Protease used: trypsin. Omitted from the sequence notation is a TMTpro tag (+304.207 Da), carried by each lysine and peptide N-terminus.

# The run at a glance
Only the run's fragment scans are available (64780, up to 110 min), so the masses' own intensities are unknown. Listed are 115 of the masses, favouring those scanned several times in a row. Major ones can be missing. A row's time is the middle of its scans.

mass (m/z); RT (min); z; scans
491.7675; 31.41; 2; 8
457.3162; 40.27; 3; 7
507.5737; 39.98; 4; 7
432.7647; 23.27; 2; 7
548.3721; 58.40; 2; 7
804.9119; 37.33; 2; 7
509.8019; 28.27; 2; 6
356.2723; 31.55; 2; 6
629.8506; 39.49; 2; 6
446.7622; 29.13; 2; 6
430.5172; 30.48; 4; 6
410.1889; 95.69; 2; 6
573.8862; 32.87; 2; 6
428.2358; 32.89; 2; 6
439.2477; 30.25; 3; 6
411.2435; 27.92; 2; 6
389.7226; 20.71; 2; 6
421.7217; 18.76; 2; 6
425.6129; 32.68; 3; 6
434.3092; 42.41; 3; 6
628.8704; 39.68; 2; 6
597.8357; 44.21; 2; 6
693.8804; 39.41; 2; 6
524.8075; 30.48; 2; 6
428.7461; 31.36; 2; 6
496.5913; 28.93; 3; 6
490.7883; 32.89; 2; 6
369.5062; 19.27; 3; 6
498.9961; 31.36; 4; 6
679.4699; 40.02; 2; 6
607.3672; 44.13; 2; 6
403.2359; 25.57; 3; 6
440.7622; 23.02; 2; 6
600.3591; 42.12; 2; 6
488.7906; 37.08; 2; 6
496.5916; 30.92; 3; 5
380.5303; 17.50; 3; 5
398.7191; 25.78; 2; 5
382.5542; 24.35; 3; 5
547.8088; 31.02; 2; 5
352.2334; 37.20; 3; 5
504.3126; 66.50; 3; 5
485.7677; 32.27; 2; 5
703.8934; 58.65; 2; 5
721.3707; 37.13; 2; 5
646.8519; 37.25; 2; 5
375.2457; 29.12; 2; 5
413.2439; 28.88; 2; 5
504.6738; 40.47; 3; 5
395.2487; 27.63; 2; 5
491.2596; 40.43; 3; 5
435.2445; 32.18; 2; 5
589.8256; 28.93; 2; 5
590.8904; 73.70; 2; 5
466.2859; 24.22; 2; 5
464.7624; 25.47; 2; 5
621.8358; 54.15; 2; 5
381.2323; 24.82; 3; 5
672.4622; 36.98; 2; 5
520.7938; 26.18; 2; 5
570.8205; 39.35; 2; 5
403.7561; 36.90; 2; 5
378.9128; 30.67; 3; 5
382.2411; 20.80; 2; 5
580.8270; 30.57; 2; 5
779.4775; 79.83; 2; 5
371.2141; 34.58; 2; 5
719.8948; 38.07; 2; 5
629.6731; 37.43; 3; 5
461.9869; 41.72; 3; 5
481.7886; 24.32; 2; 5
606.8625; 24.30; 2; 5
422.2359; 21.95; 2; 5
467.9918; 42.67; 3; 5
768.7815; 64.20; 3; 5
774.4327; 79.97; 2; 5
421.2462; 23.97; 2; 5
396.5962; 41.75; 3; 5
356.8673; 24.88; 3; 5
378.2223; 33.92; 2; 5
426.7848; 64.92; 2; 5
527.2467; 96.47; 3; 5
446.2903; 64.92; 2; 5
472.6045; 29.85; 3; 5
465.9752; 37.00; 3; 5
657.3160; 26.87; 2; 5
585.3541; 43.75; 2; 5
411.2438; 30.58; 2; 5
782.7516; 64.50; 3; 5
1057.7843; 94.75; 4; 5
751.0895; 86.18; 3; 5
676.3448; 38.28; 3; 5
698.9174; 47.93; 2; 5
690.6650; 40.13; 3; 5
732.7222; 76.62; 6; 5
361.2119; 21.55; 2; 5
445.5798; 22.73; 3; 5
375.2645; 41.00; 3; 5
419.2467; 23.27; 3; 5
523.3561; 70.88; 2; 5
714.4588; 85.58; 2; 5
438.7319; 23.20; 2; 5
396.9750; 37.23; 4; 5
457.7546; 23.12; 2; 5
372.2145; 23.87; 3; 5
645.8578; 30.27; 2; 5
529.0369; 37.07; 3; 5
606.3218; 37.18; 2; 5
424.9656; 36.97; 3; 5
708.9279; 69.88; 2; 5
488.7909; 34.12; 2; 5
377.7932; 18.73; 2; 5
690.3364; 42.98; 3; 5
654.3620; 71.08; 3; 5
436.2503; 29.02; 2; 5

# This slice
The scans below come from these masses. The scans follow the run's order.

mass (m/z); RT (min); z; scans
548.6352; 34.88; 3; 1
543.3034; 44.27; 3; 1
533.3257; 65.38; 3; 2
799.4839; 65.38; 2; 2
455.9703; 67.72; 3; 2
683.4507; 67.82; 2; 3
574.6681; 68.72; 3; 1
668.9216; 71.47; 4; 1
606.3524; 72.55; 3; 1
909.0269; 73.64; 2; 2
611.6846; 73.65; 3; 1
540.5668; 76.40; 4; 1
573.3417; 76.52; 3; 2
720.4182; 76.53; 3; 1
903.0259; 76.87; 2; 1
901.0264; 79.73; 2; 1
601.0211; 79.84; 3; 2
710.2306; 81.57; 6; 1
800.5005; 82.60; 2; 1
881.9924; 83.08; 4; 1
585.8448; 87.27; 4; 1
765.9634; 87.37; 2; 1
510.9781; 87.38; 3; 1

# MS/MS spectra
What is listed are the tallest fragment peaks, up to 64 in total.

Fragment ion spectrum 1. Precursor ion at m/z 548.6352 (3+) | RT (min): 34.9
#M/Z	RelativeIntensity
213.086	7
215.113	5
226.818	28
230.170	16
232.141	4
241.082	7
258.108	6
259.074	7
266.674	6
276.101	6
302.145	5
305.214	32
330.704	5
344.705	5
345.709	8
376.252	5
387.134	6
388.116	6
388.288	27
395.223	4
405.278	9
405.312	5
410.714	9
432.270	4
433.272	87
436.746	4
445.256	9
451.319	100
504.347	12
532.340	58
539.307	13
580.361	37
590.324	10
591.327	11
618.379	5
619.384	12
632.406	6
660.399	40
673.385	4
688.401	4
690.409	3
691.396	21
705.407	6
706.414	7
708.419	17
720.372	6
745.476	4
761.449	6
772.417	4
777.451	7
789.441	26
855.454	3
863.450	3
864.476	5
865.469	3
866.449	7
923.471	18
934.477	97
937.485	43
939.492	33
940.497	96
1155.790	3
Explained peaks: 258.108 [internal QE]; 276.101 [internal M[Oxidation]Q]; 305.214 [whole tag]; 345.709 [y3-H2O(2+)]; 405.278 [a1]; 433.272 [b1]; 451.319 [y1]; 504.347 [a2]; 532.340 [b2]; 580.361 [y2]; 632.406 [a3]; 660.399 [b3]; 690.409 [y3-H2O]; 691.396 [y3-NH3]; 708.419 [y3]; 761.449 [a4]; 772.417 [b4-NH3]; 789.441 [b4]; 855.454 [y4]
Best hit: QVQEM[Oxidation]QEK
Est. probability: 99%
Alternative assignments: -

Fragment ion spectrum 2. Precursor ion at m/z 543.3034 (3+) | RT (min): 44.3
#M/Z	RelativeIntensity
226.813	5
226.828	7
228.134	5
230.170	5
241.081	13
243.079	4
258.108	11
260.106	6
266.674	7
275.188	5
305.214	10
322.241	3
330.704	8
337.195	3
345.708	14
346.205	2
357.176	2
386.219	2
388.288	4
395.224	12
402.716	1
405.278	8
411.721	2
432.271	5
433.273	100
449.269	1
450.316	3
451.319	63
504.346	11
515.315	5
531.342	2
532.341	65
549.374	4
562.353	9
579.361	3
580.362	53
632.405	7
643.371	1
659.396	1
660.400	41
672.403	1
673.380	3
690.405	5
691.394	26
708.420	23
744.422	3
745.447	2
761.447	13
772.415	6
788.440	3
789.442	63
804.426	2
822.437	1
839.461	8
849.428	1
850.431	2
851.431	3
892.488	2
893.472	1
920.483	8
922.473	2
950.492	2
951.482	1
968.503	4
Compared with scan 1, the neutral mass is about 16.00 Da lighter. The peaks in common include that scan's b1, b2, b3, b4, y1, y2 and y3. Shifted by that mass: scan 1's y4 to 839.461.
Explained peaks: 228.134 [internal VQ]; 258.108 [internal QE]; 260.106 [internal MQ]; 305.214 [whole tag]; 345.708 [y3-H2O(2+)]; 357.176 [internal VQE]; 405.278 [a1]; 411.721 [y4-NH3(2+)]; 433.273 [b1]; 451.319 [y1]; 504.346 [a2]; 515.315 [b2-NH3]; 532.341 [b2]; 562.353 [y2-H2O]; 580.362 [y2]; 632.405 [a3]; 643.371 [b3-NH3]; 660.400 [b3]; 690.405 [y3-H2O]; 691.394 [y3-NH3]; 708.420 [y3]; 761.447 [a4]; 772.415 [b4-NH3]; 789.442 [b4]; 822.437 [y4-NH3]; 839.461 [y4]; 892.488 [a5]; 920.483 [b5]; 950.492 [y5-H2O]; 951.482 [y5-NH3]; 968.503 [y5]
Best hit: QVQEMQEK
Est. probability: 99%
Alternative assignments: -

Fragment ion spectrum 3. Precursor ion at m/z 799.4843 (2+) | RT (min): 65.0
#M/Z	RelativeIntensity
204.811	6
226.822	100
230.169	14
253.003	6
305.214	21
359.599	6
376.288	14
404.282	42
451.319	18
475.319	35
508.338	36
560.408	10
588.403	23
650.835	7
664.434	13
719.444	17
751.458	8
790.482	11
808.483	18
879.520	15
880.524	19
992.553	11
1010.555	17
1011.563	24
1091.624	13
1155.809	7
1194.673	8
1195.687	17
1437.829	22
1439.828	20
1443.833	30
Explained peaks: 305.214 [whole tag]; 376.288 [a1]; 404.282 [b1]; 451.319 [y1]; 475.319 [b2]; 508.338 [y2]; 560.408 [a3]; 588.403 [b3]; 664.434 [y4]; 719.444 [b4]; 751.458 [y5]; 790.482 [b5]; 808.483 [y6]; 879.520 [y7]; 992.553 [y8-H2O]; 1010.555 [y8]; 1194.673 [y10]
Best hit: VAIMAGSGVGK
Est. probability: 99%
Alternative assignments: -

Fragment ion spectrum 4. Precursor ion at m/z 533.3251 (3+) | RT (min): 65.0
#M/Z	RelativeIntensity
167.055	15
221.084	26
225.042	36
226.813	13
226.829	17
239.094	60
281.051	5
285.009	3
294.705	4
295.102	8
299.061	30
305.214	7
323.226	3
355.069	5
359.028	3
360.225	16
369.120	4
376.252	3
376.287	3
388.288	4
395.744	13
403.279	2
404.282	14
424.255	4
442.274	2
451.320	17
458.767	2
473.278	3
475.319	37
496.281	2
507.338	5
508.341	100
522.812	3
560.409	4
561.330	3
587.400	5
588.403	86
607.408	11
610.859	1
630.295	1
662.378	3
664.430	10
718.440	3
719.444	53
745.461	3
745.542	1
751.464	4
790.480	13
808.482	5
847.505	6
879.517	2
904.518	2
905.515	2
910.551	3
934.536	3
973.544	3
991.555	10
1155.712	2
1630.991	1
The same neutral mass as scan 3, at another charge and at about the same time. Shared peaks include scan 3's b4, b5, y1, y2, y4, y5, y6 and y7.
Explained peaks: 305.214 [whole tag]; 376.287 [a1]; 395.744 [y6-H2O(2+)]; 404.282 [b1]; 451.320 [y1]; 475.319 [b2]; 508.341 [y2]; 560.409 [a3]; 588.403 [b3]; 607.408 [y3]; 664.430 [y4]; 719.444 [b4]; 751.464 [y5]; 790.480 [b5]; 808.482 [y6]; 847.505 [b6]; 879.517 [y7]; 934.536 [b7]; 973.544 [b8-H2O]; 991.555 [b8]
Best hit: VAIMAGSGVGK
Est. probability: 99%
Alternative assignments: -

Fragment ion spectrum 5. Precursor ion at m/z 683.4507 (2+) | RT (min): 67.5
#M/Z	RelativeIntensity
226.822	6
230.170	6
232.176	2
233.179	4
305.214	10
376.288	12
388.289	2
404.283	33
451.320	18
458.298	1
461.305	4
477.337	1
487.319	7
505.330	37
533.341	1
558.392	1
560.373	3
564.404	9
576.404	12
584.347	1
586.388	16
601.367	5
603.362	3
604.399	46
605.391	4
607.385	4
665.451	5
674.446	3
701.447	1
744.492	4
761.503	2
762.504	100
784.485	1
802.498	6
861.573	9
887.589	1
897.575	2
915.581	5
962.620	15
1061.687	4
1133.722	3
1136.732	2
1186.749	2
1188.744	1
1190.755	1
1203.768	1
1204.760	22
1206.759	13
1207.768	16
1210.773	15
Explained peaks: 305.214 [whole tag]; 376.288 [a1]; 404.283 [b1]; 451.320 [y1]; 477.337 [a2]; 487.319 [b2-H2O]; 505.330 [b2]; 564.404 [y2]; 576.404 [a3]; 586.388 [b3-H2O]; 604.399 [b3]; 665.451 [y3]; 674.446 [parent-H2O(2+)]; 701.447 [b4]; 744.492 [y4-H2O]; 762.504 [y4]; 784.485 [b5-H2O]; 802.498 [b5]; 861.573 [y5]; 887.589 [a6]; 897.575 [b6-H2O]; 915.581 [b6]; 962.620 [y6]
Best hit: VTVPTLK
Est. probability: 99%
Alternative assignments: -

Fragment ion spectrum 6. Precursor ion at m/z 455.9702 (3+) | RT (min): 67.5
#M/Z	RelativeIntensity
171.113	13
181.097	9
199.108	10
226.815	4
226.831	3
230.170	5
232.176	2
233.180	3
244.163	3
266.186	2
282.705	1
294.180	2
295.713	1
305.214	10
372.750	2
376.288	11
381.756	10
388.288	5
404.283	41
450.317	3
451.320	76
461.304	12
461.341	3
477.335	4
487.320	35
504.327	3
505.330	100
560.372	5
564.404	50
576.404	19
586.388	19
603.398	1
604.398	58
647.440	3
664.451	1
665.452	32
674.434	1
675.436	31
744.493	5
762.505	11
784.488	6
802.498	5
Same neutral mass as scan 5, in a different charge state and at about the same time. Recurring here: scan 5's b1, b2, b3, b5, y1, y2, y3 and y4.
Explained peaks: 171.113 [internal PT-CO]; 181.097 [internal PT-H2O]; 199.108 [internal PT]; 282.705 [y2(2+)]; 305.214 [whole tag]; 372.750 [y4-H2O(2+)]; 376.288 [a1]; 381.756 [y4(2+)]; 404.283 [b1]; 451.320 [y1]; 477.335 [a2]; 487.320 [b2-H2O]; 505.330 [b2]; 564.404 [y2]; 576.404 [a3]; 586.388 [b3-H2O]; 604.398 [b3]; 647.440 [y3-H2O]; 665.452 [y3]; 744.493 [y4-H2O]; 762.505 [y4]; 784.488 [b5-H2O]; 802.498 [b5]
Best hit: VTVPTLK
Est. probability: 99%
Alternative assignments: -

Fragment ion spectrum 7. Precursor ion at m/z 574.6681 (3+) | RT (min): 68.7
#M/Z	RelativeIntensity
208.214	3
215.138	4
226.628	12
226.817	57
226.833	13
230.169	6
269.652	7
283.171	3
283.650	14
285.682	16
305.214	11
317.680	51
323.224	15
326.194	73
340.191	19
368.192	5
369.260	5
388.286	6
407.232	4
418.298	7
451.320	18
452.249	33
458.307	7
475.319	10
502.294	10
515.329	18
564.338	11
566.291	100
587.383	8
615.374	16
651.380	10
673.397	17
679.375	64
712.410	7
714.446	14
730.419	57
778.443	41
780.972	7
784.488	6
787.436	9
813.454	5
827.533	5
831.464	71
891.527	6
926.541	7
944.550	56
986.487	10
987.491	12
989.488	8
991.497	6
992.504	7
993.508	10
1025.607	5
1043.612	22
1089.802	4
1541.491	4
Explained peaks: 215.138 [internal IT]; 305.214 [whole tag]; 407.232 [y9-H2O(2+)]; 452.249 [b1]; 458.307 [y4]; 502.294 [b2-CH4SO]; 515.329 [y5]; 566.291 [b2]; 615.374 [b3-CH4SO]; 651.380 [a3]; 673.397 [y7]; 679.375 [b3]; 712.410 [y8-H2O]; 714.446 [b4-CH4SO]; 730.419 [y8]; 778.443 [b4]; 813.454 [y9-H2O]; 827.533 [b5-CH4SO]; 831.464 [y9]; 891.527 [b5]; 926.541 [y10-H2O]; 944.550 [y10]; 1025.607 [y11-H2O]; 1043.612 [y11]
Best hit: M[Oxidation]NIVITGGTGLIGR
Est. probability: 99%
Alternative assignments: -

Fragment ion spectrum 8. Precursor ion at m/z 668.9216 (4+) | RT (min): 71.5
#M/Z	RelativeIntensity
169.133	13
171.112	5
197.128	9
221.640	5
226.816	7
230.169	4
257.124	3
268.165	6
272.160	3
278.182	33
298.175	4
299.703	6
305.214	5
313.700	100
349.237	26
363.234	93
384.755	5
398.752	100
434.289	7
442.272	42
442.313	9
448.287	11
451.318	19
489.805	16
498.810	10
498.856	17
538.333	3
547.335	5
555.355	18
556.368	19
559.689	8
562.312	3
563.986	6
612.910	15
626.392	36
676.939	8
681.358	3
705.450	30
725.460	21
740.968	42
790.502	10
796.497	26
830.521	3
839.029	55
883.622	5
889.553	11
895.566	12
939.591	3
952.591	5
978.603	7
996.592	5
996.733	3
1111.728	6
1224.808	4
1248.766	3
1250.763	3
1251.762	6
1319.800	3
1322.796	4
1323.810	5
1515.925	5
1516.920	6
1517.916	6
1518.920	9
Explained peaks: 169.133 [internal PV-CO]; 171.112 [internal AV]; 197.128 [internal PV]; 221.640 [b1(2+)]; 257.124 [internal AGQ]; 268.165 [internal PVA]; 272.160 [internal AVT]; 278.182 [b2(2+)]; 298.175 [internal VTP]; 305.214 [whole tag]; 313.700 [b3(2+)]; 363.234 [b4(2+)]; 398.752 [b5(2+)]; 434.289 [y1-NH3]; 442.272 [b1]; 442.313 [y2(2+)]; 448.287 [b6(2+)]; 451.318 [y1]; 489.805 [b7-H2O(2+)]; 498.810 [b7(2+)]; 498.856 [y3(2+)]; 538.333 [b8-H2O(2+)]; 547.335 [b8(2+)]; 555.355 [b2]; 556.368 [y4(2+)]; 559.689 [y10(3+)]; 612.910 [y5(2+)]; 626.392 [b3]; 676.939 [y6(2+)]; 705.450 [y7(2+)]; 725.460 [b4]; 740.968 [y8(2+)]; 790.502 [y9(2+)]; 796.497 [b5]; 830.521 [y10-NH3(2+)]; 839.029 [y10(2+)]; 883.622 [y2]; 889.553 [y11(2+)]; 895.566 [b6]; 978.603 [b7-H2O]; 1111.728 [y4]; 1224.808 [y5]
Best hit: HLAVAVTPVAGQLDLKK
Est. probability: 99%
Alternative assignments: -

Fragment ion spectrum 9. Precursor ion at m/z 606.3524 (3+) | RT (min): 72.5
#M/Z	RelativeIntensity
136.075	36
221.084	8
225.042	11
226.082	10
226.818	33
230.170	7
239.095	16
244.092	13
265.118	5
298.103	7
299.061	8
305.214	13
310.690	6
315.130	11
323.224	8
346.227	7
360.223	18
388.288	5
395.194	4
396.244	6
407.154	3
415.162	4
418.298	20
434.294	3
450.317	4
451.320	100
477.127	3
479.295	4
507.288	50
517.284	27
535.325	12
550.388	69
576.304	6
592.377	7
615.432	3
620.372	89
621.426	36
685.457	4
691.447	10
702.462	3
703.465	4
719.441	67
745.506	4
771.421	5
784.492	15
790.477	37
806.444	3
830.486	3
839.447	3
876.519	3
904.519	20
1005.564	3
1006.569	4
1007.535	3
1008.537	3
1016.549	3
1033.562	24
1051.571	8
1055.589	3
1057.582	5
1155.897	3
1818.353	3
Explained peaks: 136.075 [imm(Y)]; 226.082 [internal NE-H2O]; 244.092 [internal NE]; 305.214 [whole tag]; 315.130 [internal ANE]; 407.154 [internal NEY]; 434.294 [y1-NH3]; 451.320 [y1]; 479.295 [a1]; 507.288 [b1]; 550.388 [y2]; 592.377 [a2]; 620.372 [b2]; 621.426 [y3]; 691.447 [a3]; 719.441 [b3]; 784.492 [y4]; 790.477 [b4]; 904.519 [b5]; 1005.564 [a6]; 1006.569 [a6 isotope]; 1033.562 [b6]
Best hit: W[Oxidation]LVANEYAVK
Est. probability: 90%
Alternative assignments: -

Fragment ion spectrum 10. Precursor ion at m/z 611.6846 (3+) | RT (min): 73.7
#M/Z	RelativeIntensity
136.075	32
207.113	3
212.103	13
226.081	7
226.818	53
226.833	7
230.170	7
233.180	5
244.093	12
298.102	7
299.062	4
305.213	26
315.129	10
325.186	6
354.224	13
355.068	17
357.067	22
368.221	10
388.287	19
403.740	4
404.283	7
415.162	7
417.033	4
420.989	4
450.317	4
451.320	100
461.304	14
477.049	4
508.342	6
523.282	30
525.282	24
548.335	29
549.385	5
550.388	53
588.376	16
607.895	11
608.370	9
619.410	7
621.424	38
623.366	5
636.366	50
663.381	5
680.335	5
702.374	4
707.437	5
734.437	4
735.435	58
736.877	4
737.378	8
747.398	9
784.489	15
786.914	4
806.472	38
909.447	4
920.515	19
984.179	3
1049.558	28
Compared with scan 9, the neutral mass is about 16.00 Da heavier. Recurring here: that scan's y1, y2, y3 and y4. Shifted by that mass: that scan's b1 to 523.282, b2 to 636.366, b3 to 735.435, b4 to 806.472, b5 to 920.515.
Explained peaks: 136.075 [imm(Y)]; 226.081 [internal NE-H2O]; 244.093 [internal NE]; 305.213 [whole tag]; 315.129 [internal ANE]; 451.320 [y1]; 523.282 [b1]; 550.388 [y2]; 608.370 [a2]; 621.424 [y3]; 636.366 [b2]; 707.437 [a3]; 735.435 [b3]; 784.489 [y4]; 806.472 [b4]; 920.515 [b5]; 1049.558 [b6]
Best hit: W[Dioxidation]LVANEYAVK
Est. probability: 90%
Alternative assignments: -

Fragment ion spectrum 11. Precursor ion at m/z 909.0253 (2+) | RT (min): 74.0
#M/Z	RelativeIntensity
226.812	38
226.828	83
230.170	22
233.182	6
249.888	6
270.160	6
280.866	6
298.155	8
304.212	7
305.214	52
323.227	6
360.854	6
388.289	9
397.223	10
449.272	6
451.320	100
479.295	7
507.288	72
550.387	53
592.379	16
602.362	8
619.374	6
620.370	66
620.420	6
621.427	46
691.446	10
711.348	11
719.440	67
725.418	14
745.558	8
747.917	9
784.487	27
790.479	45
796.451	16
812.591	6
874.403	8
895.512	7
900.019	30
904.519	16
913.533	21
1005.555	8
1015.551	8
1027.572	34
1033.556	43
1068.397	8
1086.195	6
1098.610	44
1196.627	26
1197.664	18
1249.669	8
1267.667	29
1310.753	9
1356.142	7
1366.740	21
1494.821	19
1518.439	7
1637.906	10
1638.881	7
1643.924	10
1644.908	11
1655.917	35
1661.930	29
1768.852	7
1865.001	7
Same neutral mass as scan 9, at another charge. The peaks in common include that scan's b3, b4, b5, b6, y1, y2, y3 and y4.
Explained peaks: 305.214 [whole tag]; 451.320 [y1]; 479.295 [a1]; 507.288 [b1]; 550.387 [y2]; 592.379 [a2]; 602.362 [b2-H2O]; 620.370 [b2]; 621.427 [y3]; 691.446 [a3]; 719.440 [b3]; 784.487 [y4]; 790.479 [b4]; 895.512 [y5-H2O]; 900.019 [parent-H2O(2+)]; 904.519 [b5]; 913.533 [y5]; 1015.551 [b6-H2O]; 1027.572 [y6]; 1033.556 [b6]; 1098.610 [y7]; 1196.627 [b7]; 1267.667 [b8]; 1310.753 [y9]; 1366.740 [b9]
Best hit: W[Oxidation]LVANEYAVK
Est. probability: 90%
Alternative assignments: -

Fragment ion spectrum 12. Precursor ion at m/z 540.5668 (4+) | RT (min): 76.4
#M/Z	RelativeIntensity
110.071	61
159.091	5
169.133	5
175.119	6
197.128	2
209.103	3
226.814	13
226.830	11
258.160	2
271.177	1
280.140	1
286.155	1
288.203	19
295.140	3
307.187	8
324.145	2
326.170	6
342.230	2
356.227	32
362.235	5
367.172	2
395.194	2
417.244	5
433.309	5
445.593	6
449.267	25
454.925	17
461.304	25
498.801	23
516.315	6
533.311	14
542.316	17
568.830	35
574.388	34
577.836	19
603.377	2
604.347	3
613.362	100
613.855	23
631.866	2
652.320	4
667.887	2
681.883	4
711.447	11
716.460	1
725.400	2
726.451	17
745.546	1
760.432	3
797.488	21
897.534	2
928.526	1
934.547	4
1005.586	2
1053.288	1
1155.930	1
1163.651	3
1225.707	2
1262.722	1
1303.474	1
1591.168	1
Explained peaks: 110.071 [imm(H)]; 159.091 [imm(W)]; 169.133 [internal PV-CO]; 175.119 [y1]; 197.128 [internal PV]; 209.103 [internal AH]; 258.160 [internal WV-CO]; 271.177 [y2-NH3]; 280.140 [internal AAH]; 286.155 [internal WV]; 288.203 [y2]; 307.187 [y5(2+)]; 324.145 [internal HW]; 326.170 [internal PVE]; 356.227 [b4(2+)]; 362.235 [b1]; 367.172 [internal SAAH]; 417.244 [y3]; 433.309 [a2]; 449.267 [b5(2+)]; 454.925 [b10(3+)]; 461.304 [b2]; 498.801 [b6(2+)]; 516.315 [y4]; 533.311 [b7-H2O(2+)]; 542.316 [b7(2+)]; 568.830 [b8-H2O(2+)]; 574.388 [b3]; 577.836 [b8(2+)]; 604.347 [b9-H2O(2+)]; 613.362 [y5]; 631.866 [y12(2+)]; 681.883 [b10(2+)]; 711.447 [b4]; 726.451 [y6]; 797.488 [y7]; 897.534 [b5]; 934.547 [y8]; 1005.586 [y9]; 1163.651 [y11]; 1225.707 [b9]; 1262.722 [y12]
Best hit: GVIHWVSAAHALPVEIR
Est. probability: 99%
Alternative assignments: -

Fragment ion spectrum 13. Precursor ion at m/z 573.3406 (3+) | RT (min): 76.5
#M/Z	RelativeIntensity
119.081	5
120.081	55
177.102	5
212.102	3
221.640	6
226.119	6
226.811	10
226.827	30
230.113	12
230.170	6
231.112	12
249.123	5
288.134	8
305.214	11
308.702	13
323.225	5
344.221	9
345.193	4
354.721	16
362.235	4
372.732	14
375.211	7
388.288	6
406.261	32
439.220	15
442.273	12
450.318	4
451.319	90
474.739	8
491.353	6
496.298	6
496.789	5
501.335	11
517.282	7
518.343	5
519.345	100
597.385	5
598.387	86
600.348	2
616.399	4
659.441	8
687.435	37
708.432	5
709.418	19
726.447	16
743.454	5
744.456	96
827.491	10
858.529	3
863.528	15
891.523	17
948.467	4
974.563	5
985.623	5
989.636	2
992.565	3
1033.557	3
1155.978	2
Explained peaks: 120.081 [imm(F)]; 212.102 [internal TQ-H2O]; 226.119 [internal PAG]; 230.113 [internal TQ]; 231.112 [internal FT-H2O]; 249.123 [internal FT]; 305.214 [whole tag]; 406.261 [b1]; 451.319 [y1]; 491.353 [a2]; 501.335 [b2-H2O]; 519.345 [b2]; 598.387 [y2]; 616.399 [b3]; 659.441 [a4]; 687.435 [b4]; 708.432 [y3-H2O]; 709.418 [y3-NH3]; 726.447 [y3]; 744.456 [b5]; 827.491 [y4]; 863.528 [a6]; 891.523 [b6]; 974.563 [y5]; 992.565 [b7]
Best hit: TLPAGFTQFK
Est. probability: 99%
Alternative assignments: -

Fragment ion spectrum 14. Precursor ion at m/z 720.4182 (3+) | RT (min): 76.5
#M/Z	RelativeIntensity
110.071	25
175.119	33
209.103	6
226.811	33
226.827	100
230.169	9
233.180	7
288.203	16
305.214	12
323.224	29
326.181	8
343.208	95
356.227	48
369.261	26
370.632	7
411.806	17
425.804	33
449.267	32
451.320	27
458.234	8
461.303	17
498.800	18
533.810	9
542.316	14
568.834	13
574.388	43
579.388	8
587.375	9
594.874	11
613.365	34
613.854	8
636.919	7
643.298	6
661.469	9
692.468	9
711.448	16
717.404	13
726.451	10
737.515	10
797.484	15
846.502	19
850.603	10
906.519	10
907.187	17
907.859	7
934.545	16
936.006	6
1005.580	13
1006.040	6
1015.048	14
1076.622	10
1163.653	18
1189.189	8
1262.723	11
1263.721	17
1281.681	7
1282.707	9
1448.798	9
Same neutral mass as scan 12, in a different charge state and at about the same time. Shared peaks include scan 12's y2, y5, y6, y7, y8, y9, y11 and y12.
Explained peaks: 110.071 [imm(H)]; 175.119 [y1]; 209.103 [internal AH]; 288.203 [y2]; 305.214 [whole tag]; 356.227 [b4(2+)]; 449.267 [b5(2+)]; 461.303 [b2]; 498.800 [b6(2+)]; 542.316 [b7(2+)]; 568.834 [b8-H2O(2+)]; 574.388 [b3]; 613.365 [y5]; 711.448 [b4]; 717.404 [b11(2+)]; 726.451 [y6]; 797.484 [y7]; 934.545 [y8]; 1005.580 [y9]; 1076.622 [y10]; 1163.653 [y11]; 1262.723 [y12]; 1263.721 [y12 isotope]; 1448.798 [y13]
Best hit: GVIHWVSAAHALPVEIR
Est. probability: 99%
Alternative assignments: -

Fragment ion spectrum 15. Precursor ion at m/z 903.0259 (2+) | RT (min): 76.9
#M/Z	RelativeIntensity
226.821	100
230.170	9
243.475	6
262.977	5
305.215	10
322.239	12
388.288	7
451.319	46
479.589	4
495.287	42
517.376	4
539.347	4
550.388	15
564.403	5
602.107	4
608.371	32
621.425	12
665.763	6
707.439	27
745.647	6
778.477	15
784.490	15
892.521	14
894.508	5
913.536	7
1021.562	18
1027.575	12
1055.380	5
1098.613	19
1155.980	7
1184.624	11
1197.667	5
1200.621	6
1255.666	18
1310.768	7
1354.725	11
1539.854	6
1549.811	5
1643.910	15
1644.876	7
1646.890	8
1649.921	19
Compared with scan 9, the neutral mass is about 12.00 Da lighter. The peaks in common include that scan's y1, y2, y3 and y4. Shifted by that mass: that scan's b1 to 495.287, b2 to 608.371, b3 to 707.439, b4 to 778.477, b5 to 892.521.
Explained peaks: 305.215 [whole tag]; 451.319 [y1]; 495.287 [b1]; 550.388 [y2]; 608.371 [b2]; 621.425 [y3]; 707.439 [b3]; 778.477 [b4]; 784.490 [y4]; 892.521 [b5]; 894.508 [parent-NH3(2+)]; 913.536 [y5]; 1021.562 [b6]; 1027.575 [y6]; 1098.613 [y7]; 1184.624 [b7]; 1197.667 [y8]; 1255.666 [b8]; 1310.768 [y9]; 1354.725 [b9]
Best hit: W[Trp->Kynurenin]LVANEYAVK
Est. probability: 90%
Alternative assignments: -

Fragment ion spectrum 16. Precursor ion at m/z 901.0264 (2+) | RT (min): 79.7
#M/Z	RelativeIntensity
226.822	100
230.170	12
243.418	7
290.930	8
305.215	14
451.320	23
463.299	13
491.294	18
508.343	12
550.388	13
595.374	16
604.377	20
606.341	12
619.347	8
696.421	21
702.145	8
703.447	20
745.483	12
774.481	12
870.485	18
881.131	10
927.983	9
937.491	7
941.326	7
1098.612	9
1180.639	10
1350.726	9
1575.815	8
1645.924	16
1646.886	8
Compared with scan 15, this peptide measures about 4.00 Da lighter. Recurring here: that scan's y1, y2 and y7. Moved by the same mass: scan 15's b1 to 491.294, b2 to 604.377, b3 to 703.447, b4 to 774.481, b7 to 1180.639.
Explained peaks: 305.215 [whole tag]; 451.320 [y1]; 463.299 [a1]; 491.294 [b1]; 550.388 [y2]; 604.377 [b2]; 703.447 [b3]; 774.481 [b4]; 1098.612 [y7]; 1180.639 [b7]; 1350.726 [b9]
Best hit: WLVANEYAVK
Est. probability: 99%
Alternative assignments: -

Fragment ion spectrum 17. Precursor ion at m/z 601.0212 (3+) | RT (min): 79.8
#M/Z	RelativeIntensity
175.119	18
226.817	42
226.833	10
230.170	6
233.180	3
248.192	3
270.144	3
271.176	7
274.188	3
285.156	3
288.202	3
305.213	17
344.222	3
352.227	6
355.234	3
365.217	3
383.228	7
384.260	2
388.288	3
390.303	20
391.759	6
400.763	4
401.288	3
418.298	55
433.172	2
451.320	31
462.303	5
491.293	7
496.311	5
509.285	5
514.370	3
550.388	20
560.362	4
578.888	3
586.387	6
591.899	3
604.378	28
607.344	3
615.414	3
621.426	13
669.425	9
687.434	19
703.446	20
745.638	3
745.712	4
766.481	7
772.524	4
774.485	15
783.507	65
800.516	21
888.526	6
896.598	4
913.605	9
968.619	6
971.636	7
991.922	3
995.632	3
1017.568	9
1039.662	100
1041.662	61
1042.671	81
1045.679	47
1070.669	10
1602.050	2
The same neutral mass as scan 16, in a different charge state and at about the same time. Recurring here: that scan's b1, b2, b3, b4, y1 and y2.
Explained peaks: 305.213 [whole tag]; 451.320 [y1]; 491.293 [b1]; 550.388 [y2]; 604.378 [b2]; 621.426 [y3]; 703.446 [b3]; 766.481 [y4-H2O]; 774.485 [b4]; 888.526 [b5]; 1017.568 [b6]
Best hit: WLVANEYAVK
Est. probability: 99%
Alternative assignments: -

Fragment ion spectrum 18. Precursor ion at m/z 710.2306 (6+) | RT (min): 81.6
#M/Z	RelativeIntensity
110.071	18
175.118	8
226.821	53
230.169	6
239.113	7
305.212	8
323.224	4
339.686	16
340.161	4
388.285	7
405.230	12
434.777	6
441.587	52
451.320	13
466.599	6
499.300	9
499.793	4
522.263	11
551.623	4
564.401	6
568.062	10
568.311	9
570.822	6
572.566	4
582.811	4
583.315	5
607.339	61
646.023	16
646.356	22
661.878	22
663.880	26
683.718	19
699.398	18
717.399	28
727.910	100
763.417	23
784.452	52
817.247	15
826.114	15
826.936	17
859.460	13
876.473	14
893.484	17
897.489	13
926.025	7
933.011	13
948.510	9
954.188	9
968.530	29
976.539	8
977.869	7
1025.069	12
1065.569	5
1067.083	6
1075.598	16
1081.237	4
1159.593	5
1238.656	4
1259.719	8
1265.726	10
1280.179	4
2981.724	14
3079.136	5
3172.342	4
Explained peaks: 110.071 [imm(H)]; 175.118 [y1]; 239.113 [internal TH]; 305.212 [whole tag]; 339.686 [y5(2+)]; 340.161 [internal THT]; 434.777 [b2(2+)]; 441.587 [y8(3+)]; 499.300 [b3(2+)]; 522.263 [y4]; 551.623 [y12(3+)]; 607.339 [b5(2+)]; 646.023 [y15(3+)]; 646.356 [y15(3+) isotope]; 661.878 [y8(2+)]; 663.880 [b6(2+)]; 683.718 [y16(3+)]; 699.398 [b7(2+)]; 717.399 [y17(3+)]; 727.910 [b8(2+)]; 784.452 [b9(2+)]; 826.936 [y12(2+)]; 859.460 [y21(3+)]; 876.473 [y13(2+)]; 926.025 [b12-H2O(2+)]; 933.011 [y14(2+)]; 968.530 [y15(2+)]; 1025.069 [y16(2+)]; 1067.083 [y17-NH3(2+)]; 1075.598 [y17(2+)]; 1280.179 [y21-NH3(2+)]
Best hit: MKETDIAGILTSTHTIALVGASDKPDRPSYR
Est. probability: 99%
Alternative assignments: -

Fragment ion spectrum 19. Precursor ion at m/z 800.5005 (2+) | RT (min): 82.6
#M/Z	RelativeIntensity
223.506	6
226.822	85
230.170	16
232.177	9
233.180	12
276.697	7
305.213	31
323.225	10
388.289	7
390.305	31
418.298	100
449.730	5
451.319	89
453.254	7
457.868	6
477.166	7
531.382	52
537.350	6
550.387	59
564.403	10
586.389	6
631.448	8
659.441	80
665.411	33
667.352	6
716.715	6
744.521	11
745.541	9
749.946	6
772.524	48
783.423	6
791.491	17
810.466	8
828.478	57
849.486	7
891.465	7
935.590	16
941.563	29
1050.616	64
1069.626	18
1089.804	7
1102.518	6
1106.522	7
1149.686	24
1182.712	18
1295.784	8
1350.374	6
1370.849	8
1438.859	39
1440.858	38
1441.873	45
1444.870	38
Explained peaks: 305.213 [whole tag]; 390.305 [a1]; 418.298 [b1]; 451.319 [y1]; 531.382 [b2]; 550.387 [y2]; 631.448 [a3]; 659.441 [b3]; 665.411 [y3]; 772.524 [b4]; 791.491 [parent-H2O(2+)]; 810.466 [y4-H2O]; 828.478 [y4]; 935.590 [b5]; 941.563 [y5]; 1050.616 [b6]; 1069.626 [y6]; 1149.686 [b7]; 1182.712 [y7]
Best hit: LLQIYDVK
Est. probability: 99%
Alternative assignments: -

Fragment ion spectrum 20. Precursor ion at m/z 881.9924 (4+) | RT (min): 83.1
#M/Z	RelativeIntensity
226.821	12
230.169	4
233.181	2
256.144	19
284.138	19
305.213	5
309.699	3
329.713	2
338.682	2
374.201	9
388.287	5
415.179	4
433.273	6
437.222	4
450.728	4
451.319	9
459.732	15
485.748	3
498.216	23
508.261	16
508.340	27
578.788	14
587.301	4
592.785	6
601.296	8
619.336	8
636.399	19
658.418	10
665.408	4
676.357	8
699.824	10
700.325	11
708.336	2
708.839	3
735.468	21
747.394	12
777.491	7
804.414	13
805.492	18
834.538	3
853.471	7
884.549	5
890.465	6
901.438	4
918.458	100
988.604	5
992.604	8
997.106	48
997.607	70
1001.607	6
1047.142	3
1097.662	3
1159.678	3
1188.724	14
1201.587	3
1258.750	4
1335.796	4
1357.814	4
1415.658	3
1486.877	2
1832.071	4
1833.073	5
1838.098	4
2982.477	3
Explained peaks: 256.144 [internal PW-CO]; 284.138 [internal PW]; 305.213 [whole tag]; 415.179 [internal PWM]; 433.273 [b1]; 451.319 [y1]; 508.340 [y2]; 619.336 [b3]; 636.399 [y3]; 658.418 [internal PQK]; 676.357 [b4]; 735.468 [y4]; 747.394 [b5]; 804.414 [b6]; 805.492 [internal PQKF]; 834.538 [y5]; 884.549 [y11(2+)]; 890.465 [a7]; 901.438 [b7-NH3]; 918.458 [b7]; 992.604 [y7]; 997.106 [y13(2+)]; 997.607 [y13(2+) isotope]; 1001.607 [internal PQKFPV]; 1188.724 [y9]; 1201.587 [b9]; 1335.796 [y10]; 1415.658 [b11-H2O]
Best hit: QADGAGNPWMTVPQKFPVGTVVQGK
Est. probability: 99%
Alternative assignments: -

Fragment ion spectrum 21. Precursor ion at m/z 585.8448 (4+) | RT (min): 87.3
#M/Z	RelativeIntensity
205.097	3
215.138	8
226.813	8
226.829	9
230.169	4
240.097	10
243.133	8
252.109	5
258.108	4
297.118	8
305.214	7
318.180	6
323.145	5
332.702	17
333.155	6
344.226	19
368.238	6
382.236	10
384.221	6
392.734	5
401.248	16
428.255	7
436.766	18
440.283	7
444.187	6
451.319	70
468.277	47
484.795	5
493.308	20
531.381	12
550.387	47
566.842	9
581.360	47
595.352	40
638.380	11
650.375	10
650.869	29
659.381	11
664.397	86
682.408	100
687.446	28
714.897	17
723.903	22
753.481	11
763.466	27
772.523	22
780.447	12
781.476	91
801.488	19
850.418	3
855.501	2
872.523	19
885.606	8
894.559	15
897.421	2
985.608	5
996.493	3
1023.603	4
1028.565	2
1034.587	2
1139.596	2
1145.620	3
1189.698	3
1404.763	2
Explained peaks: 205.097 [internal GF]; 215.138 [internal LT]; 240.097 [internal EQ-H2O]; 243.133 [internal IE]; 252.109 [internal NH]; 258.108 [internal EQ]; 305.214 [whole tag]; 318.180 [internal GFL]; 323.145 [internal ANH]; 333.155 [internal QGF]; 344.226 [y3(2+)]; 392.734 [y4-NH3(2+)]; 401.248 [y4(2+)]; 428.255 [y5-NH3(2+)]; 436.766 [y5(2+)]; 440.283 [a1]; 451.319 [y1]; 468.277 [b1]; 484.795 [y6-NH3(2+)]; 493.308 [y6(2+)]; 550.387 [y2]; 566.842 [y7(2+)]; 581.360 [b2]; 595.352 [y8(2+)]; 650.869 [y9-NH3(2+)]; 659.381 [y9(2+)]; 664.397 [b3-H2O]; 682.408 [b3]; 687.446 [y3]; 714.897 [y10-H2O(2+)]; 723.903 [y10(2+)]; 753.481 [a4]; 763.466 [b4-H2O]; 780.447 [y11(2+)]; 781.476 [b4]; 801.488 [y4]; 855.501 [y5-NH3]; 872.523 [y5]; 894.559 [b5]; 985.608 [y6]; 1023.603 [b6]; 1189.698 [y8]
Best hit: YLTVIEQGFLANHVK
Est. probability: 99%
Alternative assignments: -

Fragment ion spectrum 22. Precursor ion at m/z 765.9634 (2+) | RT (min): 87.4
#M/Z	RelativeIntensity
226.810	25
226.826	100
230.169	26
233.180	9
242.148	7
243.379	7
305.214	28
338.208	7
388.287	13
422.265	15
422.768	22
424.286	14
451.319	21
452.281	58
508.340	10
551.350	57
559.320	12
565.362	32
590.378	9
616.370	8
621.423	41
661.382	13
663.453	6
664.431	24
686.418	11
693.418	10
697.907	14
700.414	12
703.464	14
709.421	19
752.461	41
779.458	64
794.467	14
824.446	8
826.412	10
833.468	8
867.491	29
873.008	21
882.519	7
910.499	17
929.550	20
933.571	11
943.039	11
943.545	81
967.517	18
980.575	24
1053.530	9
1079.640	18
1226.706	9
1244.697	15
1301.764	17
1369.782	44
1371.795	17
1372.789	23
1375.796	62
Explained peaks: 305.214 [whole tag]; 424.286 [a1]; 452.281 [b1]; 551.350 [b2]; 621.423 [y3]; 664.431 [b3]; 700.414 [b7(2+)]; 752.461 [y4]; 779.458 [b4]; 867.491 [y5]; 910.499 [b5]; 967.517 [b6]; 980.575 [y6]; 1079.640 [y7]
Best hit: FVLDMGKI
Est. probability: 99%
Alternative assignments: -

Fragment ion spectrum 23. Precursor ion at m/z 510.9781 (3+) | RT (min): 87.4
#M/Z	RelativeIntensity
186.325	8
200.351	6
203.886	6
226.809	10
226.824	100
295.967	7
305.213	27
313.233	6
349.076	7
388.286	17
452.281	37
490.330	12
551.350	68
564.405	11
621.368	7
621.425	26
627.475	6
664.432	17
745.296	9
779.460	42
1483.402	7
The same neutral mass as scan 22, in a different charge state and at about the same time. Recurring here: scan 22's b1, b2, b3, b4 and y3.
Explained peaks: 305.213 [whole tag]; 452.281 [b1]; 490.330 [internal GK]; 551.350 [b2]; 564.405 [y2]; 621.368 [internal MGK]; 621.425 [y3]; 664.432 [b3]; 779.460 [b4]
Best hit: FVLDMGKI
Est. probability: 99%
Alternative assignments: -

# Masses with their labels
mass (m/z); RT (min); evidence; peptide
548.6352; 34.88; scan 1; QVQEM[Oxidation]QEK
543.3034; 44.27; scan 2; QVQEMQEK
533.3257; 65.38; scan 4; VAIMAGSGVGK
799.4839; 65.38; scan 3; VAIMAGSGVGK
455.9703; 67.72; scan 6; VTVPTLK
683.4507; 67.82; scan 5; VTVPTLK
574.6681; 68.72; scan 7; M[Oxidation]NIVITGGTGLIGR
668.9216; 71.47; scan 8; HLAVAVTPVAGQLDLKK
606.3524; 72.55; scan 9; W[Oxidation]LVANEYAVK
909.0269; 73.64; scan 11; W[Oxidation]LVANEYAVK
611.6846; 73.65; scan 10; W[Dioxidation]LVANEYAVK
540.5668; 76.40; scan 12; GVIHWVSAAHALPVEIR
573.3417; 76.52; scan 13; TLPAGFTQFK
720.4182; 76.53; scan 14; GVIHWVSAAHALPVEIR
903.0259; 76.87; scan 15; W[Trp->Kynurenin]LVANEYAVK
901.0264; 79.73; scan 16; WLVANEYAVK
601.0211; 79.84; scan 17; WLVANEYAVK
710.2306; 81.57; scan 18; MKETDIAGILTSTHTIALVGASDKPDRPSYR
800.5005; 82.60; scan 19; LLQIYDVK
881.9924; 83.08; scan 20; QADGAGNPWMTVPQKFPVGTVVQGK
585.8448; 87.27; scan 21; YLTVIEQGFLANHVK
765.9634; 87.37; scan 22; FVLDMGKI
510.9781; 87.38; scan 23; FVLDMGKI